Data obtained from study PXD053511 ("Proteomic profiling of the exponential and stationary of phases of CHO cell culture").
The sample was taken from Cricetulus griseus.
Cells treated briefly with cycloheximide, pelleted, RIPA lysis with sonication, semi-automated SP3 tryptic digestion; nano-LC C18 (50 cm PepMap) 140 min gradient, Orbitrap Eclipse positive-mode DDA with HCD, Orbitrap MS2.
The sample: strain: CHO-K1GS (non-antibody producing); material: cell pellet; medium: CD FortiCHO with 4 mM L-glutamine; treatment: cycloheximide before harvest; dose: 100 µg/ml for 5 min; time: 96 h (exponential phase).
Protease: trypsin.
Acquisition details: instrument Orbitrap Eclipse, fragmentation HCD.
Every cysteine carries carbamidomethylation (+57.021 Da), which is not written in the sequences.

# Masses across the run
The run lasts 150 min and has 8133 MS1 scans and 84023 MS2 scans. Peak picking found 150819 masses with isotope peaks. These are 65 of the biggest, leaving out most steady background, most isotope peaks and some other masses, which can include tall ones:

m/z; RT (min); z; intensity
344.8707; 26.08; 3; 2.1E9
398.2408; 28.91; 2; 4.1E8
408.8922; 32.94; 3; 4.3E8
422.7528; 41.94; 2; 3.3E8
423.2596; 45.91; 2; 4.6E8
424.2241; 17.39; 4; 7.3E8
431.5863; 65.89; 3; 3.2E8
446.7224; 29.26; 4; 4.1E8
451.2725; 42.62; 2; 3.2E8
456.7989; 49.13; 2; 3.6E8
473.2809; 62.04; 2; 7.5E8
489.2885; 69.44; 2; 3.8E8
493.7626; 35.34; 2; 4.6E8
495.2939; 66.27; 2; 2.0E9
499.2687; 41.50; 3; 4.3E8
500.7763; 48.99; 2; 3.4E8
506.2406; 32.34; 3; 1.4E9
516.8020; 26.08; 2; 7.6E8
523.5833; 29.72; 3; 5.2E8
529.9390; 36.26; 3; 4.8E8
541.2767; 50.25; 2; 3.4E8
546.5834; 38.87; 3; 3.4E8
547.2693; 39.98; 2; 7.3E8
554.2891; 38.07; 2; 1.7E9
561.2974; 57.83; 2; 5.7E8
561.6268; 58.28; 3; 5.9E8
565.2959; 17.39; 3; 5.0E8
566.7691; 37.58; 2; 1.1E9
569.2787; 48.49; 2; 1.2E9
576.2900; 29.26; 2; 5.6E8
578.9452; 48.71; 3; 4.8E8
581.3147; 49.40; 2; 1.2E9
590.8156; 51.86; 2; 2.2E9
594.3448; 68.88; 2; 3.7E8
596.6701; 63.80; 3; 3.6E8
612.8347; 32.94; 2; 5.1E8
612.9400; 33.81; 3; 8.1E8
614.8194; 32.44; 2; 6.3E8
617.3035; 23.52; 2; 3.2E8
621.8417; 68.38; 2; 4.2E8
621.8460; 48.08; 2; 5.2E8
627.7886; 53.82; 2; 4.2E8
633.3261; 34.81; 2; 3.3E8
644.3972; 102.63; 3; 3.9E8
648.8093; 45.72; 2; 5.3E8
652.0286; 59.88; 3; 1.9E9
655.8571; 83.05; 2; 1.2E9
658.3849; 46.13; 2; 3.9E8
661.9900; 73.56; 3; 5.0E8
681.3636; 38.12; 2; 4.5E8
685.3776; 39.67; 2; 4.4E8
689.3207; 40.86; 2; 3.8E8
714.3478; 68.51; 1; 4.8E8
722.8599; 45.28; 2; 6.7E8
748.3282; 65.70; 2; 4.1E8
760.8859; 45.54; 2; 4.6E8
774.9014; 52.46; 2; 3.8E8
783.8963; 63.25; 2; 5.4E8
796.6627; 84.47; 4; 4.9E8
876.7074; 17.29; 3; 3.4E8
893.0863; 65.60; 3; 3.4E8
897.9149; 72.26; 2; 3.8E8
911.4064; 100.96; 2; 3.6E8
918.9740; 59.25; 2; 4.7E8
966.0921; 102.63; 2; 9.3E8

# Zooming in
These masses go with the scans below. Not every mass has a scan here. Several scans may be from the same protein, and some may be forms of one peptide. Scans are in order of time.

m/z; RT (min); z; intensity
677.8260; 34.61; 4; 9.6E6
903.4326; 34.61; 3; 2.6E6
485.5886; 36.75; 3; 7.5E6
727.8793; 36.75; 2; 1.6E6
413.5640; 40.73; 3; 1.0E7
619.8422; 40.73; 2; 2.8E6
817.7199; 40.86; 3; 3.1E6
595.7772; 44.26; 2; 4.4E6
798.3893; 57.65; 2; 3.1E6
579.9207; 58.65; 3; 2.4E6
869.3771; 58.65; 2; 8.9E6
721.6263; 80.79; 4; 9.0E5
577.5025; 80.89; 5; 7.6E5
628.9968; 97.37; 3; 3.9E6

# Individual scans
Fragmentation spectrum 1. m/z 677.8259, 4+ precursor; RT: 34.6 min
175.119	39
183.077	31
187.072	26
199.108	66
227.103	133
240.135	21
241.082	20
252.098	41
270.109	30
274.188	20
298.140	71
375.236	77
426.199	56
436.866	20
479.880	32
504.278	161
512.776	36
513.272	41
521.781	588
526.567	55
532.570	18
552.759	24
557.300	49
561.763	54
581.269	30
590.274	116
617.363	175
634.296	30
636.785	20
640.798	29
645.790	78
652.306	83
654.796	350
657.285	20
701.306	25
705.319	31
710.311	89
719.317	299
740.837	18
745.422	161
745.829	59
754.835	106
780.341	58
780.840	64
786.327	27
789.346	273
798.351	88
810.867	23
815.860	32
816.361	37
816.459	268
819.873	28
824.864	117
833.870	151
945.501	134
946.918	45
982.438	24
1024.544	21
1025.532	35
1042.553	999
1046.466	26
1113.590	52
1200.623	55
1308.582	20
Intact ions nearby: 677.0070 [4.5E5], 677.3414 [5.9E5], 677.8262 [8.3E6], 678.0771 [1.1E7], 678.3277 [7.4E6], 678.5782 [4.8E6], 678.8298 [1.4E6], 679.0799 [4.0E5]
Proposed peptides:
  EKEQHPAGSTGGEEASAPEAQLETVR (0.99)
Fragment ions:
m/z 175.119: y1+
m/z 274.188: y2+
m/z 375.236: y3+
m/z 504.278: y4+
m/z 617.363: y5+
m/z 745.422: y6+
m/z 816.459: y7+
m/z 945.501: y8+
m/z 1042.553: y9+
m/z 521.781: y9++
m/z 1113.590: y10+
m/z 557.300: y10++
m/z 1200.623: y11+
m/z 652.306: b5+
m/z 561.763: b11++
m/z 590.274: b12++
m/z 1308.582: b13+
m/z 654.796: b13++
m/z 436.866: b13+++
m/z 719.317: b14++
m/z 479.880: b14+++
m/z 754.835: b15++
m/z 798.351: b16++
m/z 532.570: b16+++
m/z 833.870: b17++
m/z 946.918: b19++
m/z 982.438: b20++
m/z 1046.466: b21++
m/z 1024.544: y9-H2O+
m/z 1025.532: y9-NH3+
m/z 512.776: y9-H2O++
m/z 513.272: y9-NH3++
m/z 240.135: b2-H2O+
m/z 634.296: b5-H2O+
m/z 552.759: b11-H2O++
m/z 581.269: b12-H2O++
m/z 645.790: b13-H2O++
m/z 710.311: b14-H2O++
m/z 745.829: b15-H2O++
m/z 789.346: b16-H2O++
m/z 824.864: b17-H2O++
m/z 187.072: internal GE
m/z 199.108: internal PE-CO
m/z 227.103: internal PE
m/z 298.140: internal APE
m/z 426.199: internal PEAQ

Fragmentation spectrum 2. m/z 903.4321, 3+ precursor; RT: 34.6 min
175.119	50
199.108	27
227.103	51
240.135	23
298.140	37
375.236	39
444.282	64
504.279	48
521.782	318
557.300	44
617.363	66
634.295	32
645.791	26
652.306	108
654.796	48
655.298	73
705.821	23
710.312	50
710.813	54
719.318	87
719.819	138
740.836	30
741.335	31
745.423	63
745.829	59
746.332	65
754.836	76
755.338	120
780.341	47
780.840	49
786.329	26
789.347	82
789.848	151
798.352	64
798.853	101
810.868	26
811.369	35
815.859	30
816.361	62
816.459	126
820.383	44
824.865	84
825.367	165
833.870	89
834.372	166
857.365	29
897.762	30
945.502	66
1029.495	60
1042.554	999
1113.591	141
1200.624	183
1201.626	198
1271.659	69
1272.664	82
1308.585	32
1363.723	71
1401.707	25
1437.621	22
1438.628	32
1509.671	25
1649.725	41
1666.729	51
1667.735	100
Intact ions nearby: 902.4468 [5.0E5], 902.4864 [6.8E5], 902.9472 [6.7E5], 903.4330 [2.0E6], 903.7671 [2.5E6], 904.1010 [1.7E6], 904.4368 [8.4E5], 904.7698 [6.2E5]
The same neutral mass as scan 1, in a different charge state and at about the same time. Shared peaks include scan 1's y6+, y7+, y8+, y9+, y9++, y10+, y10++ and y11+.
Proposed peptides:
  EKEQHPAGSTGGEEASAPEAQLETVR (0.99)
Fragment ions:
m/z 175.119: y1+
m/z 375.236: y3+
m/z 504.279: y4+
m/z 617.363: y5+
m/z 745.423: y6+
m/z 816.459: y7+
m/z 945.502: y8+
m/z 1042.554: y9+
m/z 521.782: y9++
m/z 1113.591: y10+
m/z 557.300: y10++
m/z 1200.624: y11+
m/z 1271.659: y12+
m/z 652.306: b5+
m/z 1308.585: b13+
m/z 654.796: b13++
m/z 1437.621: b14+
m/z 719.318: b14++
m/z 754.836: b15++
m/z 798.352: b16++
m/z 1666.729: b17+
m/z 833.870: b17++
m/z 240.135: b2-H2O+
m/z 634.295: b5-H2O+
m/z 645.791: b13-H2O++
m/z 710.312: b14-H2O++
m/z 745.829: b15-H2O++
m/z 789.347: b16-H2O++
m/z 824.865: b17-H2O++
m/z 897.762: precursor-NH3+++
m/z 199.108: internal PE-CO
m/z 227.103: internal PE
m/z 298.140: internal APE
m/z 655.298: b13++ isotope
m/z 710.813: b14-H2O++ isotope
m/z 719.819: b14++ isotope
m/z 746.332: b15-H2O++ isotope
m/z 755.338: b15++ isotope
m/z 789.848: b16-H2O++ isotope
m/z 798.853: b16++ isotope
m/z 825.367: b17-H2O++ isotope
m/z 834.372: b17++ isotope
m/z 1201.626: y11+ isotope
m/z 1272.664: y12+ isotope
m/z 1438.628: b14+ isotope
m/z 1667.735: b17+ isotope

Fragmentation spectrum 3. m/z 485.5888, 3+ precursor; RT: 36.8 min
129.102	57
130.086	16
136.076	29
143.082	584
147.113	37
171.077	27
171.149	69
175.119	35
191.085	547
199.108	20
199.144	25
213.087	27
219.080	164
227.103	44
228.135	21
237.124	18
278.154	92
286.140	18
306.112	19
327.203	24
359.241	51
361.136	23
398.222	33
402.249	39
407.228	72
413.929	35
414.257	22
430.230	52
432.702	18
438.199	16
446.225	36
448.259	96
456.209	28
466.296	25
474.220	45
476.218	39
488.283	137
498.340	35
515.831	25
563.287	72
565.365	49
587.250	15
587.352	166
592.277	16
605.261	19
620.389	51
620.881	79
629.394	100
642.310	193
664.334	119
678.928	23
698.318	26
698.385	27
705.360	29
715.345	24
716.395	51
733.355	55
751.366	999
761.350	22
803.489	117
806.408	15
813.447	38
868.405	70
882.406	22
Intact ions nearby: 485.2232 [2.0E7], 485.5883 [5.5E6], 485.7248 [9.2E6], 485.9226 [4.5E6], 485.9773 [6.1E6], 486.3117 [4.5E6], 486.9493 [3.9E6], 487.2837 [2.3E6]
Proposed peptides:
  KTEAPDPEVEALR (0.99)
Fragment ions:
m/z 175.119: y1+
m/z 359.241: y3+
m/z 488.283: y4+
m/z 587.352: y5+
m/z 716.395: y6+
m/z 813.447: y7+
m/z 407.228: y7++
m/z 430.230: b4+
m/z 642.310: b6+
m/z 868.405: b8+
m/z 698.385: y6-H2O+
m/z 398.222: y7-H2O++
Likely co-fragmented peptide: SMSTDGLMK (2+), giving y1+ 147.113, b2+ 219.080, y2+ 278.154, b3+ 306.112, y4+ 448.259, y5+ 563.287, y6+ 664.334, y7+ 751.366, y8+ 882.406

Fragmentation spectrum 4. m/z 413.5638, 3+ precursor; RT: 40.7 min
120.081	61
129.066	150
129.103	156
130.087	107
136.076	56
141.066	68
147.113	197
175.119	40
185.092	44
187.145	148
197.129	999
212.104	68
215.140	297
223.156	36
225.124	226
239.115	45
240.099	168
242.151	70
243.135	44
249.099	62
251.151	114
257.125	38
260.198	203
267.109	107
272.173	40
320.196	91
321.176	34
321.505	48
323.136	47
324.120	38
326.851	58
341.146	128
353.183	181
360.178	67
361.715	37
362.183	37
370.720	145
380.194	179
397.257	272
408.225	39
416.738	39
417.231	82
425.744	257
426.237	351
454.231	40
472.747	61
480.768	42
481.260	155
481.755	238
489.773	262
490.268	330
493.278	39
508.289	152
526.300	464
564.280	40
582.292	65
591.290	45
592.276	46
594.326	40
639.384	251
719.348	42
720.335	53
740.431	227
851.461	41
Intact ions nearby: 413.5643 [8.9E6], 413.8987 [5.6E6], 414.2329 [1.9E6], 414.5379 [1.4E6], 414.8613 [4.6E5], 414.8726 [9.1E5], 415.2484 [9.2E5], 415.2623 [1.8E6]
Proposed peptides:
  ELQQTLEHLK (0.99)
Fragment ions:
m/z 147.113: y1+
m/z 260.198: y2+
m/z 397.257: y3+
m/z 526.300: y4+
m/z 639.384: y5+
m/z 320.196: y5++
m/z 740.431: y6+
m/z 370.720: y6++
m/z 243.135: b2+
m/z 129.103: y1-H2O+
m/z 130.087: y1-NH3+
m/z 508.289: y4-H2O+
m/z 361.715: y6-H2O++
m/z 851.461: y7-NH3+
m/z 425.744: y7-H2O++
m/z 426.237: y7-NH3++
m/z 489.773: y8-H2O++
m/z 490.268: y8-NH3++
m/z 225.124: b2-H2O+
m/z 353.183: b3-H2O+
m/z 582.292: b5-H2O+
m/z 215.140: a2+
m/z 223.156: internal HL-CO
m/z 239.115: internal EH-CO
m/z 242.151: internal LQ
m/z 249.099: internal EH-H2O
m/z 251.151: internal HL
m/z 257.125: internal QQ
m/z 267.109: internal EH
m/z 362.183: internal LEH-H2O
m/z 380.194: internal LEH
m/z 493.278: internal LEHL

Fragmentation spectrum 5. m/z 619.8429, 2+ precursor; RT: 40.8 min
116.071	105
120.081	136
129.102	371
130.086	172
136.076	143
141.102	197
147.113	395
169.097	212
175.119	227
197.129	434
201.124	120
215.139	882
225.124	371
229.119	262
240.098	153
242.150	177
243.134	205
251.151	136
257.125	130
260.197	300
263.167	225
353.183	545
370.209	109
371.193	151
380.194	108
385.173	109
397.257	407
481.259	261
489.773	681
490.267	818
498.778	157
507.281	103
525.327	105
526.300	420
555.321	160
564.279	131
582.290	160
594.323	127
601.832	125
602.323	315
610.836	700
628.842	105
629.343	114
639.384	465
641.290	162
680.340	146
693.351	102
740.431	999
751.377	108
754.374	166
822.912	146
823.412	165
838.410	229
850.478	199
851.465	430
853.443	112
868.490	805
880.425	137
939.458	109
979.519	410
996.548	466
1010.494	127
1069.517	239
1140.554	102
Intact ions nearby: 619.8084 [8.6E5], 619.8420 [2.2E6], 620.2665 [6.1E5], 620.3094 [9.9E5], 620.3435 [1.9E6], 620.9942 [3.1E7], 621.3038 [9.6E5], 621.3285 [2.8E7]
The same neutral mass as scan 4, in a different charge state and at about the same time. The peaks in common include that scan's b2+, y1+, y2+, y3+, y4+, y5+ and y6+.
Proposed peptides:
  ELQQTLEHLK (0.99)
Fragment ions:
m/z 147.113: y1+
m/z 260.197: y2+
m/z 397.257: y3+
m/z 526.300: y4+
m/z 639.384: y5+
m/z 740.431: y6+
m/z 868.490: y7+
m/z 996.548: y8+
m/z 498.778: y8++
m/z 555.321: y9++
m/z 243.134: b2+
m/z 371.193: b3+
m/z 129.102: y1-H2O+
m/z 130.086: y1-NH3+
m/z 850.478: y7-H2O+
m/z 851.465: y7-NH3+
m/z 979.519: y8-NH3+
m/z 489.773: y8-H2O++
m/z 490.267: y8-NH3++
m/z 225.124: b2-H2O+
m/z 353.183: b3-H2O+
m/z 582.290: b5-H2O+
m/z 215.139: a2+
m/z 610.836: precursor-H2O++
m/z 242.150: internal LQ
m/z 251.151: internal HL
m/z 257.125: internal QQ
m/z 370.209: internal LQQ
m/z 380.194: internal LEH
Likely co-fragmented peptide: IDATSASM[+15.9949]LASR (2+), giving y1+ 175.119, b2+ 229.119, y6+ 680.340, y7+ 751.377, y8+ 838.410, y9+ 939.458, y10+ 1010.494

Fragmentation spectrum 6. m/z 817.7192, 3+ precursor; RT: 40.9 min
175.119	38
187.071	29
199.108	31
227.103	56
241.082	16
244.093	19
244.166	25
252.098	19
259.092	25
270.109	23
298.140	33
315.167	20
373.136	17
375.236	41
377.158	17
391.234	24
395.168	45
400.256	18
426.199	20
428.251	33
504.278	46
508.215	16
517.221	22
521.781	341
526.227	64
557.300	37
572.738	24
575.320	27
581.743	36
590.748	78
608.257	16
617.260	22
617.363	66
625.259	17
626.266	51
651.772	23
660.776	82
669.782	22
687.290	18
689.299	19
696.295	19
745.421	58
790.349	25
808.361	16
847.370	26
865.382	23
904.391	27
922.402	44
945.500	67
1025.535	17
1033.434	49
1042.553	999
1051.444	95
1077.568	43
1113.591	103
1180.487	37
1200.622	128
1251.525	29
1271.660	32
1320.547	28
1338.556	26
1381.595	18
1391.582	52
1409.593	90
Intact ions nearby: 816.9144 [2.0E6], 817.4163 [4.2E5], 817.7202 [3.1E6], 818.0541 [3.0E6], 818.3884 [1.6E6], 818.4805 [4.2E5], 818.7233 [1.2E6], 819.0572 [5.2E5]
Against scan 2, this peptide measures about 257.14 Da lighter. Recurring here: that scan's y6+, y8+, y9+, y9++, y10+, y10++, y11+ and y12+. Shifted by that mass, divided by the ion's charge: that scan's b5+ to 395.168 (b3+ here), b13+ to 1051.444 (b11+ here), b13++ to 526.227 (b11++ here), b14+ to 1180.487 (b12+ here), b14++ to 590.748 (b12++ here).
Proposed peptides:
  EQHPAGSTGGEEASAPEAQLETVR (0.99)
Fragment ions:
m/z 175.119: y1+
m/z 375.236: y3+
m/z 504.278: y4+
m/z 617.363: y5+
m/z 745.421: y6+
m/z 945.500: y8+
m/z 1042.553: y9+
m/z 521.781: y9++
m/z 1113.591: y10+
m/z 557.300: y10++
m/z 1200.622: y11+
m/z 1271.660: y12+
m/z 395.168: b3+
m/z 808.361: b8+
m/z 865.382: b9+
m/z 922.402: b10+
m/z 1051.444: b11+
m/z 526.227: b11++
m/z 1180.487: b12+
m/z 590.748: b12++
m/z 1251.525: b13+
m/z 626.266: b13++
m/z 1338.556: b14+
m/z 669.782: b14++
m/z 1409.593: b15+
m/z 1025.535: y9-NH3+
m/z 241.082: b2-NH3+
m/z 377.158: b3-H2O+
m/z 689.299: b7-H2O+
m/z 790.349: b8-H2O+
m/z 847.370: b9-H2O+
m/z 904.391: b10-H2O+
m/z 1033.434: b11-H2O+
m/z 517.221: b11-H2O++
m/z 581.743: b12-H2O++
m/z 617.260: b13-H2O++
m/z 1320.547: b14-H2O+
m/z 660.776: b14-H2O++
m/z 1391.582: b15-H2O+
m/z 696.295: b15-H2O++
m/z 1381.595: a15+
m/z 187.071: internal GE
m/z 199.108: internal PE-CO
m/z 227.103: internal PE
m/z 244.093: internal GGE
m/z 259.092: internal EE
m/z 298.140: internal APE
m/z 373.136: internal GGEE
m/z 426.199: internal PEAQ

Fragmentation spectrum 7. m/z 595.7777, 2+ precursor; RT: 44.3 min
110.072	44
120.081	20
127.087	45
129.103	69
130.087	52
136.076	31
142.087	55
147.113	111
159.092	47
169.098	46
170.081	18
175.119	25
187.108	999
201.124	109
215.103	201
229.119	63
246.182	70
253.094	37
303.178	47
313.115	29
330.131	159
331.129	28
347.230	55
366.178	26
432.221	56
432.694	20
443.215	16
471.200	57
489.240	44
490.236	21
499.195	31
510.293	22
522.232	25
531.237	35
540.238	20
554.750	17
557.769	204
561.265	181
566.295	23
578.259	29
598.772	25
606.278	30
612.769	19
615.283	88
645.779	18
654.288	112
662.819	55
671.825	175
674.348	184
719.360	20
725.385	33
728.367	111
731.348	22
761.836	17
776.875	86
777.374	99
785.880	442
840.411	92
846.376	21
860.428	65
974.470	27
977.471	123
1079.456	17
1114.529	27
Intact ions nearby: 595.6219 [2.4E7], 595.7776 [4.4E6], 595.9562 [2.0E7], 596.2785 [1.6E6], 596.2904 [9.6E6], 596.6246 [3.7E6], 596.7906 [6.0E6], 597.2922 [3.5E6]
Proposed peptides:
  ESNWLEEQR (0.90)
Fragment ions:
m/z 175.119: y1+
m/z 303.178: y2+
m/z 432.221: y3+
m/z 561.265: y4+
m/z 674.348: y5+
m/z 860.428: y6+
m/z 974.470: y7+
m/z 331.129: b3+
m/z 313.115: b3-H2O+
m/z 499.195: b4-H2O+
m/z 159.092: imm W

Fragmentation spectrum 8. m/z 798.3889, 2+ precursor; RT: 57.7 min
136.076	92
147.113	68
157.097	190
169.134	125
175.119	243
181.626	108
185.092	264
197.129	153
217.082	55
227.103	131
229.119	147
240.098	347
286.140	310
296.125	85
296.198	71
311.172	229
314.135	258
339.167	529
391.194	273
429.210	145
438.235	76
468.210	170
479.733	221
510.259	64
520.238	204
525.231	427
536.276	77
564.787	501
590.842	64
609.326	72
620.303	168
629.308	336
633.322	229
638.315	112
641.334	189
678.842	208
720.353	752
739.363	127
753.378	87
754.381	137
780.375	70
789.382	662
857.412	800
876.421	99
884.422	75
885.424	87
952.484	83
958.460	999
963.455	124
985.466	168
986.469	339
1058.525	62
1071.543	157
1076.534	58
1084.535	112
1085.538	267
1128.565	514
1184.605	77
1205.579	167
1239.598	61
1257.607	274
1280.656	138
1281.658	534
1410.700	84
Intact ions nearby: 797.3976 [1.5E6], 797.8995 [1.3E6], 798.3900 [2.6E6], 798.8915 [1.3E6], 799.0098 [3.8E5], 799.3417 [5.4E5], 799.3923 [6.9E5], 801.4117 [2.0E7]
Proposed peptides:
  [-17.0265]-QQVEGLTHSLESER (0.99)
Fragment ions:
m/z 175.119: y1+
m/z 391.194: y3+
m/z 520.238: y4+
m/z 633.322: y5+
m/z 720.353: y6+
m/z 857.412: y7+
m/z 429.210: y7++
m/z 958.460: y8+
m/z 479.733: y8++
m/z 1071.543: y9+
m/z 536.276: y9++
m/z 1128.565: y10+
m/z 564.787: y10++
m/z 1257.607: y11+
m/z 629.308: y11++
m/z 678.842: y12++
m/z 240.098: b2+
m/z 339.167: b3+
m/z 468.210: b4+
m/z 525.231: b5+
m/z 638.315: b6+
m/z 739.363: b7+
m/z 876.421: b8+
m/z 963.455: b9+
m/z 1076.534: b10+
m/z 1205.579: b11+
m/z 1239.598: y11-H2O+
m/z 620.303: b6-H2O+
m/z 1058.525: b10-H2O+
m/z 311.172: a3+
m/z 789.382: precursor-H2O++
m/z 217.082: internal ES
m/z 229.119: internal VE
m/z 286.140: internal VEG

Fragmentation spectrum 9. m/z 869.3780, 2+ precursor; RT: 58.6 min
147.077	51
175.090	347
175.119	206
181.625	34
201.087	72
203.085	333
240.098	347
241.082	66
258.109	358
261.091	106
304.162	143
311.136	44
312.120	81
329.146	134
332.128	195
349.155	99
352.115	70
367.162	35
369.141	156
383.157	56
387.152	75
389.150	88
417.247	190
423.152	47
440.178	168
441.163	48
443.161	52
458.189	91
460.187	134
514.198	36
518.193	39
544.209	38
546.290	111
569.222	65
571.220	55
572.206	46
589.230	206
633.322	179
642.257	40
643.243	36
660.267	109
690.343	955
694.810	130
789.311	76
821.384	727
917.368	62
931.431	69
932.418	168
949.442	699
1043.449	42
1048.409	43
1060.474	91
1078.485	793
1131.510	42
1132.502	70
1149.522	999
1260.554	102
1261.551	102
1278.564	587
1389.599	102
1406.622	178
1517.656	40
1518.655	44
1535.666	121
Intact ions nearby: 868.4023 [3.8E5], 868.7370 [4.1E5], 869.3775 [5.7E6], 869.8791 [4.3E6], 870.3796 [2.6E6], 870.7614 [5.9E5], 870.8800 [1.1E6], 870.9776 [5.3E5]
Proposed peptides:
  AMEQEAEQMGSELER (0.99)
Fragment ions:
m/z 175.119: y1+
m/z 304.162: y2+
m/z 417.247: y3+
m/z 546.290: y4+
m/z 633.322: y5+
m/z 690.343: y6+
m/z 821.384: y7+
m/z 949.442: y8+
m/z 1078.485: y9+
m/z 1149.522: y10+
m/z 1278.564: y11+
m/z 1406.622: y12+
m/z 1535.666: y13+
m/z 203.085: b2+
m/z 332.128: b3+
m/z 460.187: b4+
m/z 589.230: b5+
m/z 660.267: b6+
m/z 789.311: b7+
m/z 917.368: b8+
m/z 1048.409: b9+
m/z 931.431: y8-H2O+
m/z 932.418: y8-NH3+
m/z 1060.474: y9-H2O+
m/z 1131.510: y10-H2O+
m/z 1132.502: y10-NH3+
m/z 1260.554: y11-H2O+
m/z 1389.599: y12-NH3+
m/z 694.810: y12-H2O++
m/z 1517.656: y13-H2O+
m/z 443.161: b4-NH3+
m/z 571.220: b5-H2O+
m/z 572.206: b5-NH3+
m/z 642.257: b6-H2O+
m/z 643.243: b6-NH3+
m/z 175.090: a2+
m/z 201.087: internal EA
m/z 240.098: internal EQ-H2O
m/z 258.109: internal EQ
m/z 261.091: internal ME
m/z 311.136: internal QEA-H2O
m/z 329.146: internal QEA
m/z 369.141: internal EQE-H2O
m/z 387.152: internal EQE
m/z 389.150: internal MEQ
m/z 458.189: internal EQEA
m/z 518.193: internal MEQE
m/z 1261.551: y11-H2O+ isotope
m/z 1518.655: y13-H2O+ isotope

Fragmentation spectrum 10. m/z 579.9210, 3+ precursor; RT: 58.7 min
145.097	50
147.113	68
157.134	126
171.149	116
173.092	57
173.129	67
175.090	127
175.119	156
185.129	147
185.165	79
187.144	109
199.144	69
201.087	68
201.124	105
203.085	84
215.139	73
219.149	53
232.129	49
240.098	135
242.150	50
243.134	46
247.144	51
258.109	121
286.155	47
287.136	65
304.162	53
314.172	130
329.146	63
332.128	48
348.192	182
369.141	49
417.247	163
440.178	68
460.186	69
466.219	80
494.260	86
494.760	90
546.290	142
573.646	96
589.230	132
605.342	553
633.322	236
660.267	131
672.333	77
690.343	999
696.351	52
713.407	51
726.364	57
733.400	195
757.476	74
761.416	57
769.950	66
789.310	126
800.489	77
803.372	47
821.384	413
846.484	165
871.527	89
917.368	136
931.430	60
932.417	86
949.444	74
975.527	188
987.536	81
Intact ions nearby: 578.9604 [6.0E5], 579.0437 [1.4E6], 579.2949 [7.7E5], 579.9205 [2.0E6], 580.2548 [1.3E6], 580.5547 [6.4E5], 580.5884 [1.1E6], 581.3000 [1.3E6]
Same neutral mass as scan 9, at another charge and at about the same time. Shared peaks include that scan's y1+, y2+, y3+, y4+, y5+, y6+, y7+ and y8+.
Proposed peptides:
  AMEQEAEQMGSELER (0.99)
Fragment ions:
m/z 175.119: y1+
m/z 304.162: y2+
m/z 417.247: y3+
m/z 546.290: y4+
m/z 633.322: y5+
m/z 690.343: y6+
m/z 821.384: y7+
m/z 949.444: y8+
m/z 203.085: b2+
m/z 332.128: b3+
m/z 460.186: b4+
m/z 589.230: b5+
m/z 660.267: b6+
m/z 789.310: b7+
m/z 917.368: b8+
m/z 286.155: y2-H2O+
m/z 287.136: y2-NH3+
m/z 672.333: y6-H2O+
m/z 803.372: y7-H2O+
m/z 931.430: y8-H2O+
m/z 932.417: y8-NH3+
m/z 466.219: y8-H2O++
m/z 175.090: a2+
m/z 173.092: internal EA-CO
m/z 201.087: internal EA
m/z 215.139: internal EL-CO
m/z 240.098: internal EQ-H2O
m/z 243.134: internal EL
m/z 258.109: internal EQ
m/z 329.146: internal QEA

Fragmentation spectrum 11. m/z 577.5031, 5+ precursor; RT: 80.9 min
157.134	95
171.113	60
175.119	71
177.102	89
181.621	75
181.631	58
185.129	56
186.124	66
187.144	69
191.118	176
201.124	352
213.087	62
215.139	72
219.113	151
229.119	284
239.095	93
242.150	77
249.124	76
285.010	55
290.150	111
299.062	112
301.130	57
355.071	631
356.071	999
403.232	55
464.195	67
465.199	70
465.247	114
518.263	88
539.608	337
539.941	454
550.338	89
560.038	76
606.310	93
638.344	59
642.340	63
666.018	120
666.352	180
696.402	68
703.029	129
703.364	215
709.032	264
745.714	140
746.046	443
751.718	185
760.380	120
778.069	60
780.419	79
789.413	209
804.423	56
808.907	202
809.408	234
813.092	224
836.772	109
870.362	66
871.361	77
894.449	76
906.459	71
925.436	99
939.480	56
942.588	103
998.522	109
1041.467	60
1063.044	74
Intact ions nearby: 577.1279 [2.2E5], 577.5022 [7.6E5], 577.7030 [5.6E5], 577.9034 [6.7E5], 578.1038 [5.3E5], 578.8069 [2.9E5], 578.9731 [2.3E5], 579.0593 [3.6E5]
Proposed peptides:
  VEFAALQEALDHALTEKEGKDQELAK (0.90)
Fragment ions:
m/z 703.364: y6+
m/z 780.419: y14++
m/z 906.459: y16++
m/z 642.340: y17+++
m/z 1063.044: y19++
m/z 709.032: y19+++
m/z 751.718: y20+++
m/z 789.413: y21+++
m/z 813.092: y22+++
m/z 836.772: y23+++
m/z 229.119: b2+
m/z 518.263: b5+
m/z 201.124: a2+
m/z 290.150: internal FAA
m/z 403.232: internal FAAL

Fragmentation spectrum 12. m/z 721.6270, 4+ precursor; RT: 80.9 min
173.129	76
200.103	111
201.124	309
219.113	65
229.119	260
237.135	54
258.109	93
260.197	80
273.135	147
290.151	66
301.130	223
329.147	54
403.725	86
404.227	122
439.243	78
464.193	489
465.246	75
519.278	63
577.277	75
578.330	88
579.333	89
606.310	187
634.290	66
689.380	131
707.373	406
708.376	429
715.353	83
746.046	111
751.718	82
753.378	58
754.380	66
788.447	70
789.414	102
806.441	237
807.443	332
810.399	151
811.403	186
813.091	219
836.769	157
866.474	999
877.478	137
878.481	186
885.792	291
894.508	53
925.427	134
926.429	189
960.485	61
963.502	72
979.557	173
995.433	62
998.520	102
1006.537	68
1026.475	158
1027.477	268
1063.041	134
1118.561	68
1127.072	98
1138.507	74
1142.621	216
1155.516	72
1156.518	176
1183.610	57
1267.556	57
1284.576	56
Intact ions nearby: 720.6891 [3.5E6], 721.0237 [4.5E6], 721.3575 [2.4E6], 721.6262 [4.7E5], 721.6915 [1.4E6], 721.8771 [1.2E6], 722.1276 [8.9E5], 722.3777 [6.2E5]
The same neutral mass as scan 11, in a different charge state and at about the same time. The peaks in common include that scan's b2+, y19++, y20+++, y21+++, y22+++ and y23+++.
Proposed peptides:
  VEFAALQEALDHALTEKEGKDQELAK (0.90)
Fragment ions:
m/z 1063.041: y19++
m/z 1127.072: y20++
m/z 751.718: y20+++
m/z 1183.610: y21++
m/z 789.414: y21+++
m/z 813.091: y22+++
m/z 836.769: y23+++
m/z 885.792: y24+++
m/z 229.119: b2+
m/z 1118.561: y20-NH3++
m/z 201.124: a2+
Likely co-fragmented peptide: HVDLLEVAQETDGFSGSDLK (3+), giving b2+ 237.135, y2+ 260.197, b4+ 465.246, y5+ 519.278, b5+ 578.330, y6+ 606.310, b6+ 707.373, y7+ 753.378, b7+ 806.441, y8+ 810.399, b8+ 877.478, y9+ 925.427, y10+ 1026.475, y11+ 1155.516

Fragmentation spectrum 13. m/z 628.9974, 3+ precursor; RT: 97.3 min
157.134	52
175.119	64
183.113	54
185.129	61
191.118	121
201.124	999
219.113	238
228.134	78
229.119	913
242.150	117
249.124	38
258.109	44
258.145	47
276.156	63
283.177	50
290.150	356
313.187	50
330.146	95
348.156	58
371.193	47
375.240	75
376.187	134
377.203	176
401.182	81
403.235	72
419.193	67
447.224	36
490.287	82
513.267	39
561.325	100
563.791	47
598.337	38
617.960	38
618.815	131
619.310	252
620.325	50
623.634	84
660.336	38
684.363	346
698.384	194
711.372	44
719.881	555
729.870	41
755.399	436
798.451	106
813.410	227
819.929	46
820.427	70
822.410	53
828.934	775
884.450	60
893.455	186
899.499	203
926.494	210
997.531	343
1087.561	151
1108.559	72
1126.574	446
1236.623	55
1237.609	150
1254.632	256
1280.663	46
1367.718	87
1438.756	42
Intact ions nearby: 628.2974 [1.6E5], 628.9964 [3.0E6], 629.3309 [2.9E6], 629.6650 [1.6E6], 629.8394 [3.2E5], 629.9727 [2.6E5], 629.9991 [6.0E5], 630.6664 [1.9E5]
Relative to scan 12, the neutral mass is about 998.51 Da lighter. Shared peaks include scan 12's b2+. Moved by the same mass, divided by the ion's charge: that scan's y19++ to 563.791 (y10++ here), y21++ to 684.363 (y12++ here).
Proposed peptides:
  VEFAALQEALDHALTEK (0.99)
Fragment ions:
m/z 276.156: y2+
m/z 377.203: y3+
m/z 490.287: y4+
m/z 561.325: y5+
m/z 698.384: y6+
m/z 813.410: y7+
m/z 926.494: y8+
m/z 997.531: y9+
m/z 1126.574: y10+
m/z 563.791: y10++
m/z 1254.632: y11+
m/z 1367.718: y12+
m/z 684.363: y12++
m/z 1438.756: y13+
m/z 719.881: y13++
m/z 755.399: y14++
m/z 828.934: y15++
m/z 893.455: y16++
m/z 229.119: b2+
m/z 376.187: b3+
m/z 447.224: b4+
m/z 258.145: y2-H2O+
m/z 1108.559: y10-H2O+
m/z 1236.623: y11-H2O+
m/z 1237.609: y11-NH3+
m/z 618.815: y11-H2O++
m/z 619.310: y11-NH3++
m/z 711.372: y13-NH3++
m/z 819.929: y15-H2O++
m/z 820.427: y15-NH3++
m/z 884.450: y16-H2O++
m/z 201.124: a2+
m/z 157.134: internal AL-CO
m/z 185.129: internal AL
m/z 191.118: internal FA-CO
m/z 219.113: internal FA
m/z 242.150: internal LQ
m/z 258.109: internal QE
m/z 290.150: internal FAA
m/z 313.187: internal ALQ
m/z 330.146: internal EFA-H2O
m/z 348.156: internal EFA
m/z 371.193: internal LQE
m/z 403.235: internal FAAL
m/z 419.193: internal EFAA
Likely co-fragmented peptide: GLGMTLSYLFR (2+), giving y1+ 175.119, b3+ 228.134, y4+ 598.337, b7+ 660.336, y6+ 798.451, y7+ 899.499, y9+ 1087.561

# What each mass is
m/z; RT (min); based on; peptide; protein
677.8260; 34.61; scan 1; EKEQHPAGSTGGEEASAPEAQLETVR; Numa1
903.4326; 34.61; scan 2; EKEQHPAGSTGGEEASAPEAQLETVR; Numa1
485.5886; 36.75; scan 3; KTEAPDPEVEALR; Numa1
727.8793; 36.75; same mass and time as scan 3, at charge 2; KTEAPDPEVEALR; Numa1
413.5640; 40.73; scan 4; ELQQTLEHLK; Numa1
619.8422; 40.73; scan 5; ELQQTLEHLK; Numa1
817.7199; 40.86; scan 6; EQHPAGSTGGEEASAPEAQLETVR; Numa1
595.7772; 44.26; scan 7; ESNWLEEQR; Numa1
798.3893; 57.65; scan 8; [-17.0265]-QQVEGLTHSLESER; Numa1
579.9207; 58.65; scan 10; AMEQEAEQMGSELER; Numa1
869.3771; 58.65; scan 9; AMEQEAEQMGSELER; Numa1
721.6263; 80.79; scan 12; VEFAALQEALDHALTEKEGKDQELAK; Numa1
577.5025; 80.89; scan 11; VEFAALQEALDHALTEKEGKDQELAK; Numa1
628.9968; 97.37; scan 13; VEFAALQEALDHALTEK; Numa1

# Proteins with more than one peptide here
- Scans 1, 2, 3, 4, 5, 6, 7, 8, 9, 10, 11, 12 and 13: 9 peptides of Nuclear mitotic apparatus protein 1 isoform X2 (Numa1, A0A9J7JDF8). These scans cover residues 938-946, 959-973, 1033-1058, 1072-1081, 1088-1126 and 1141-1154 of its 2110 residues.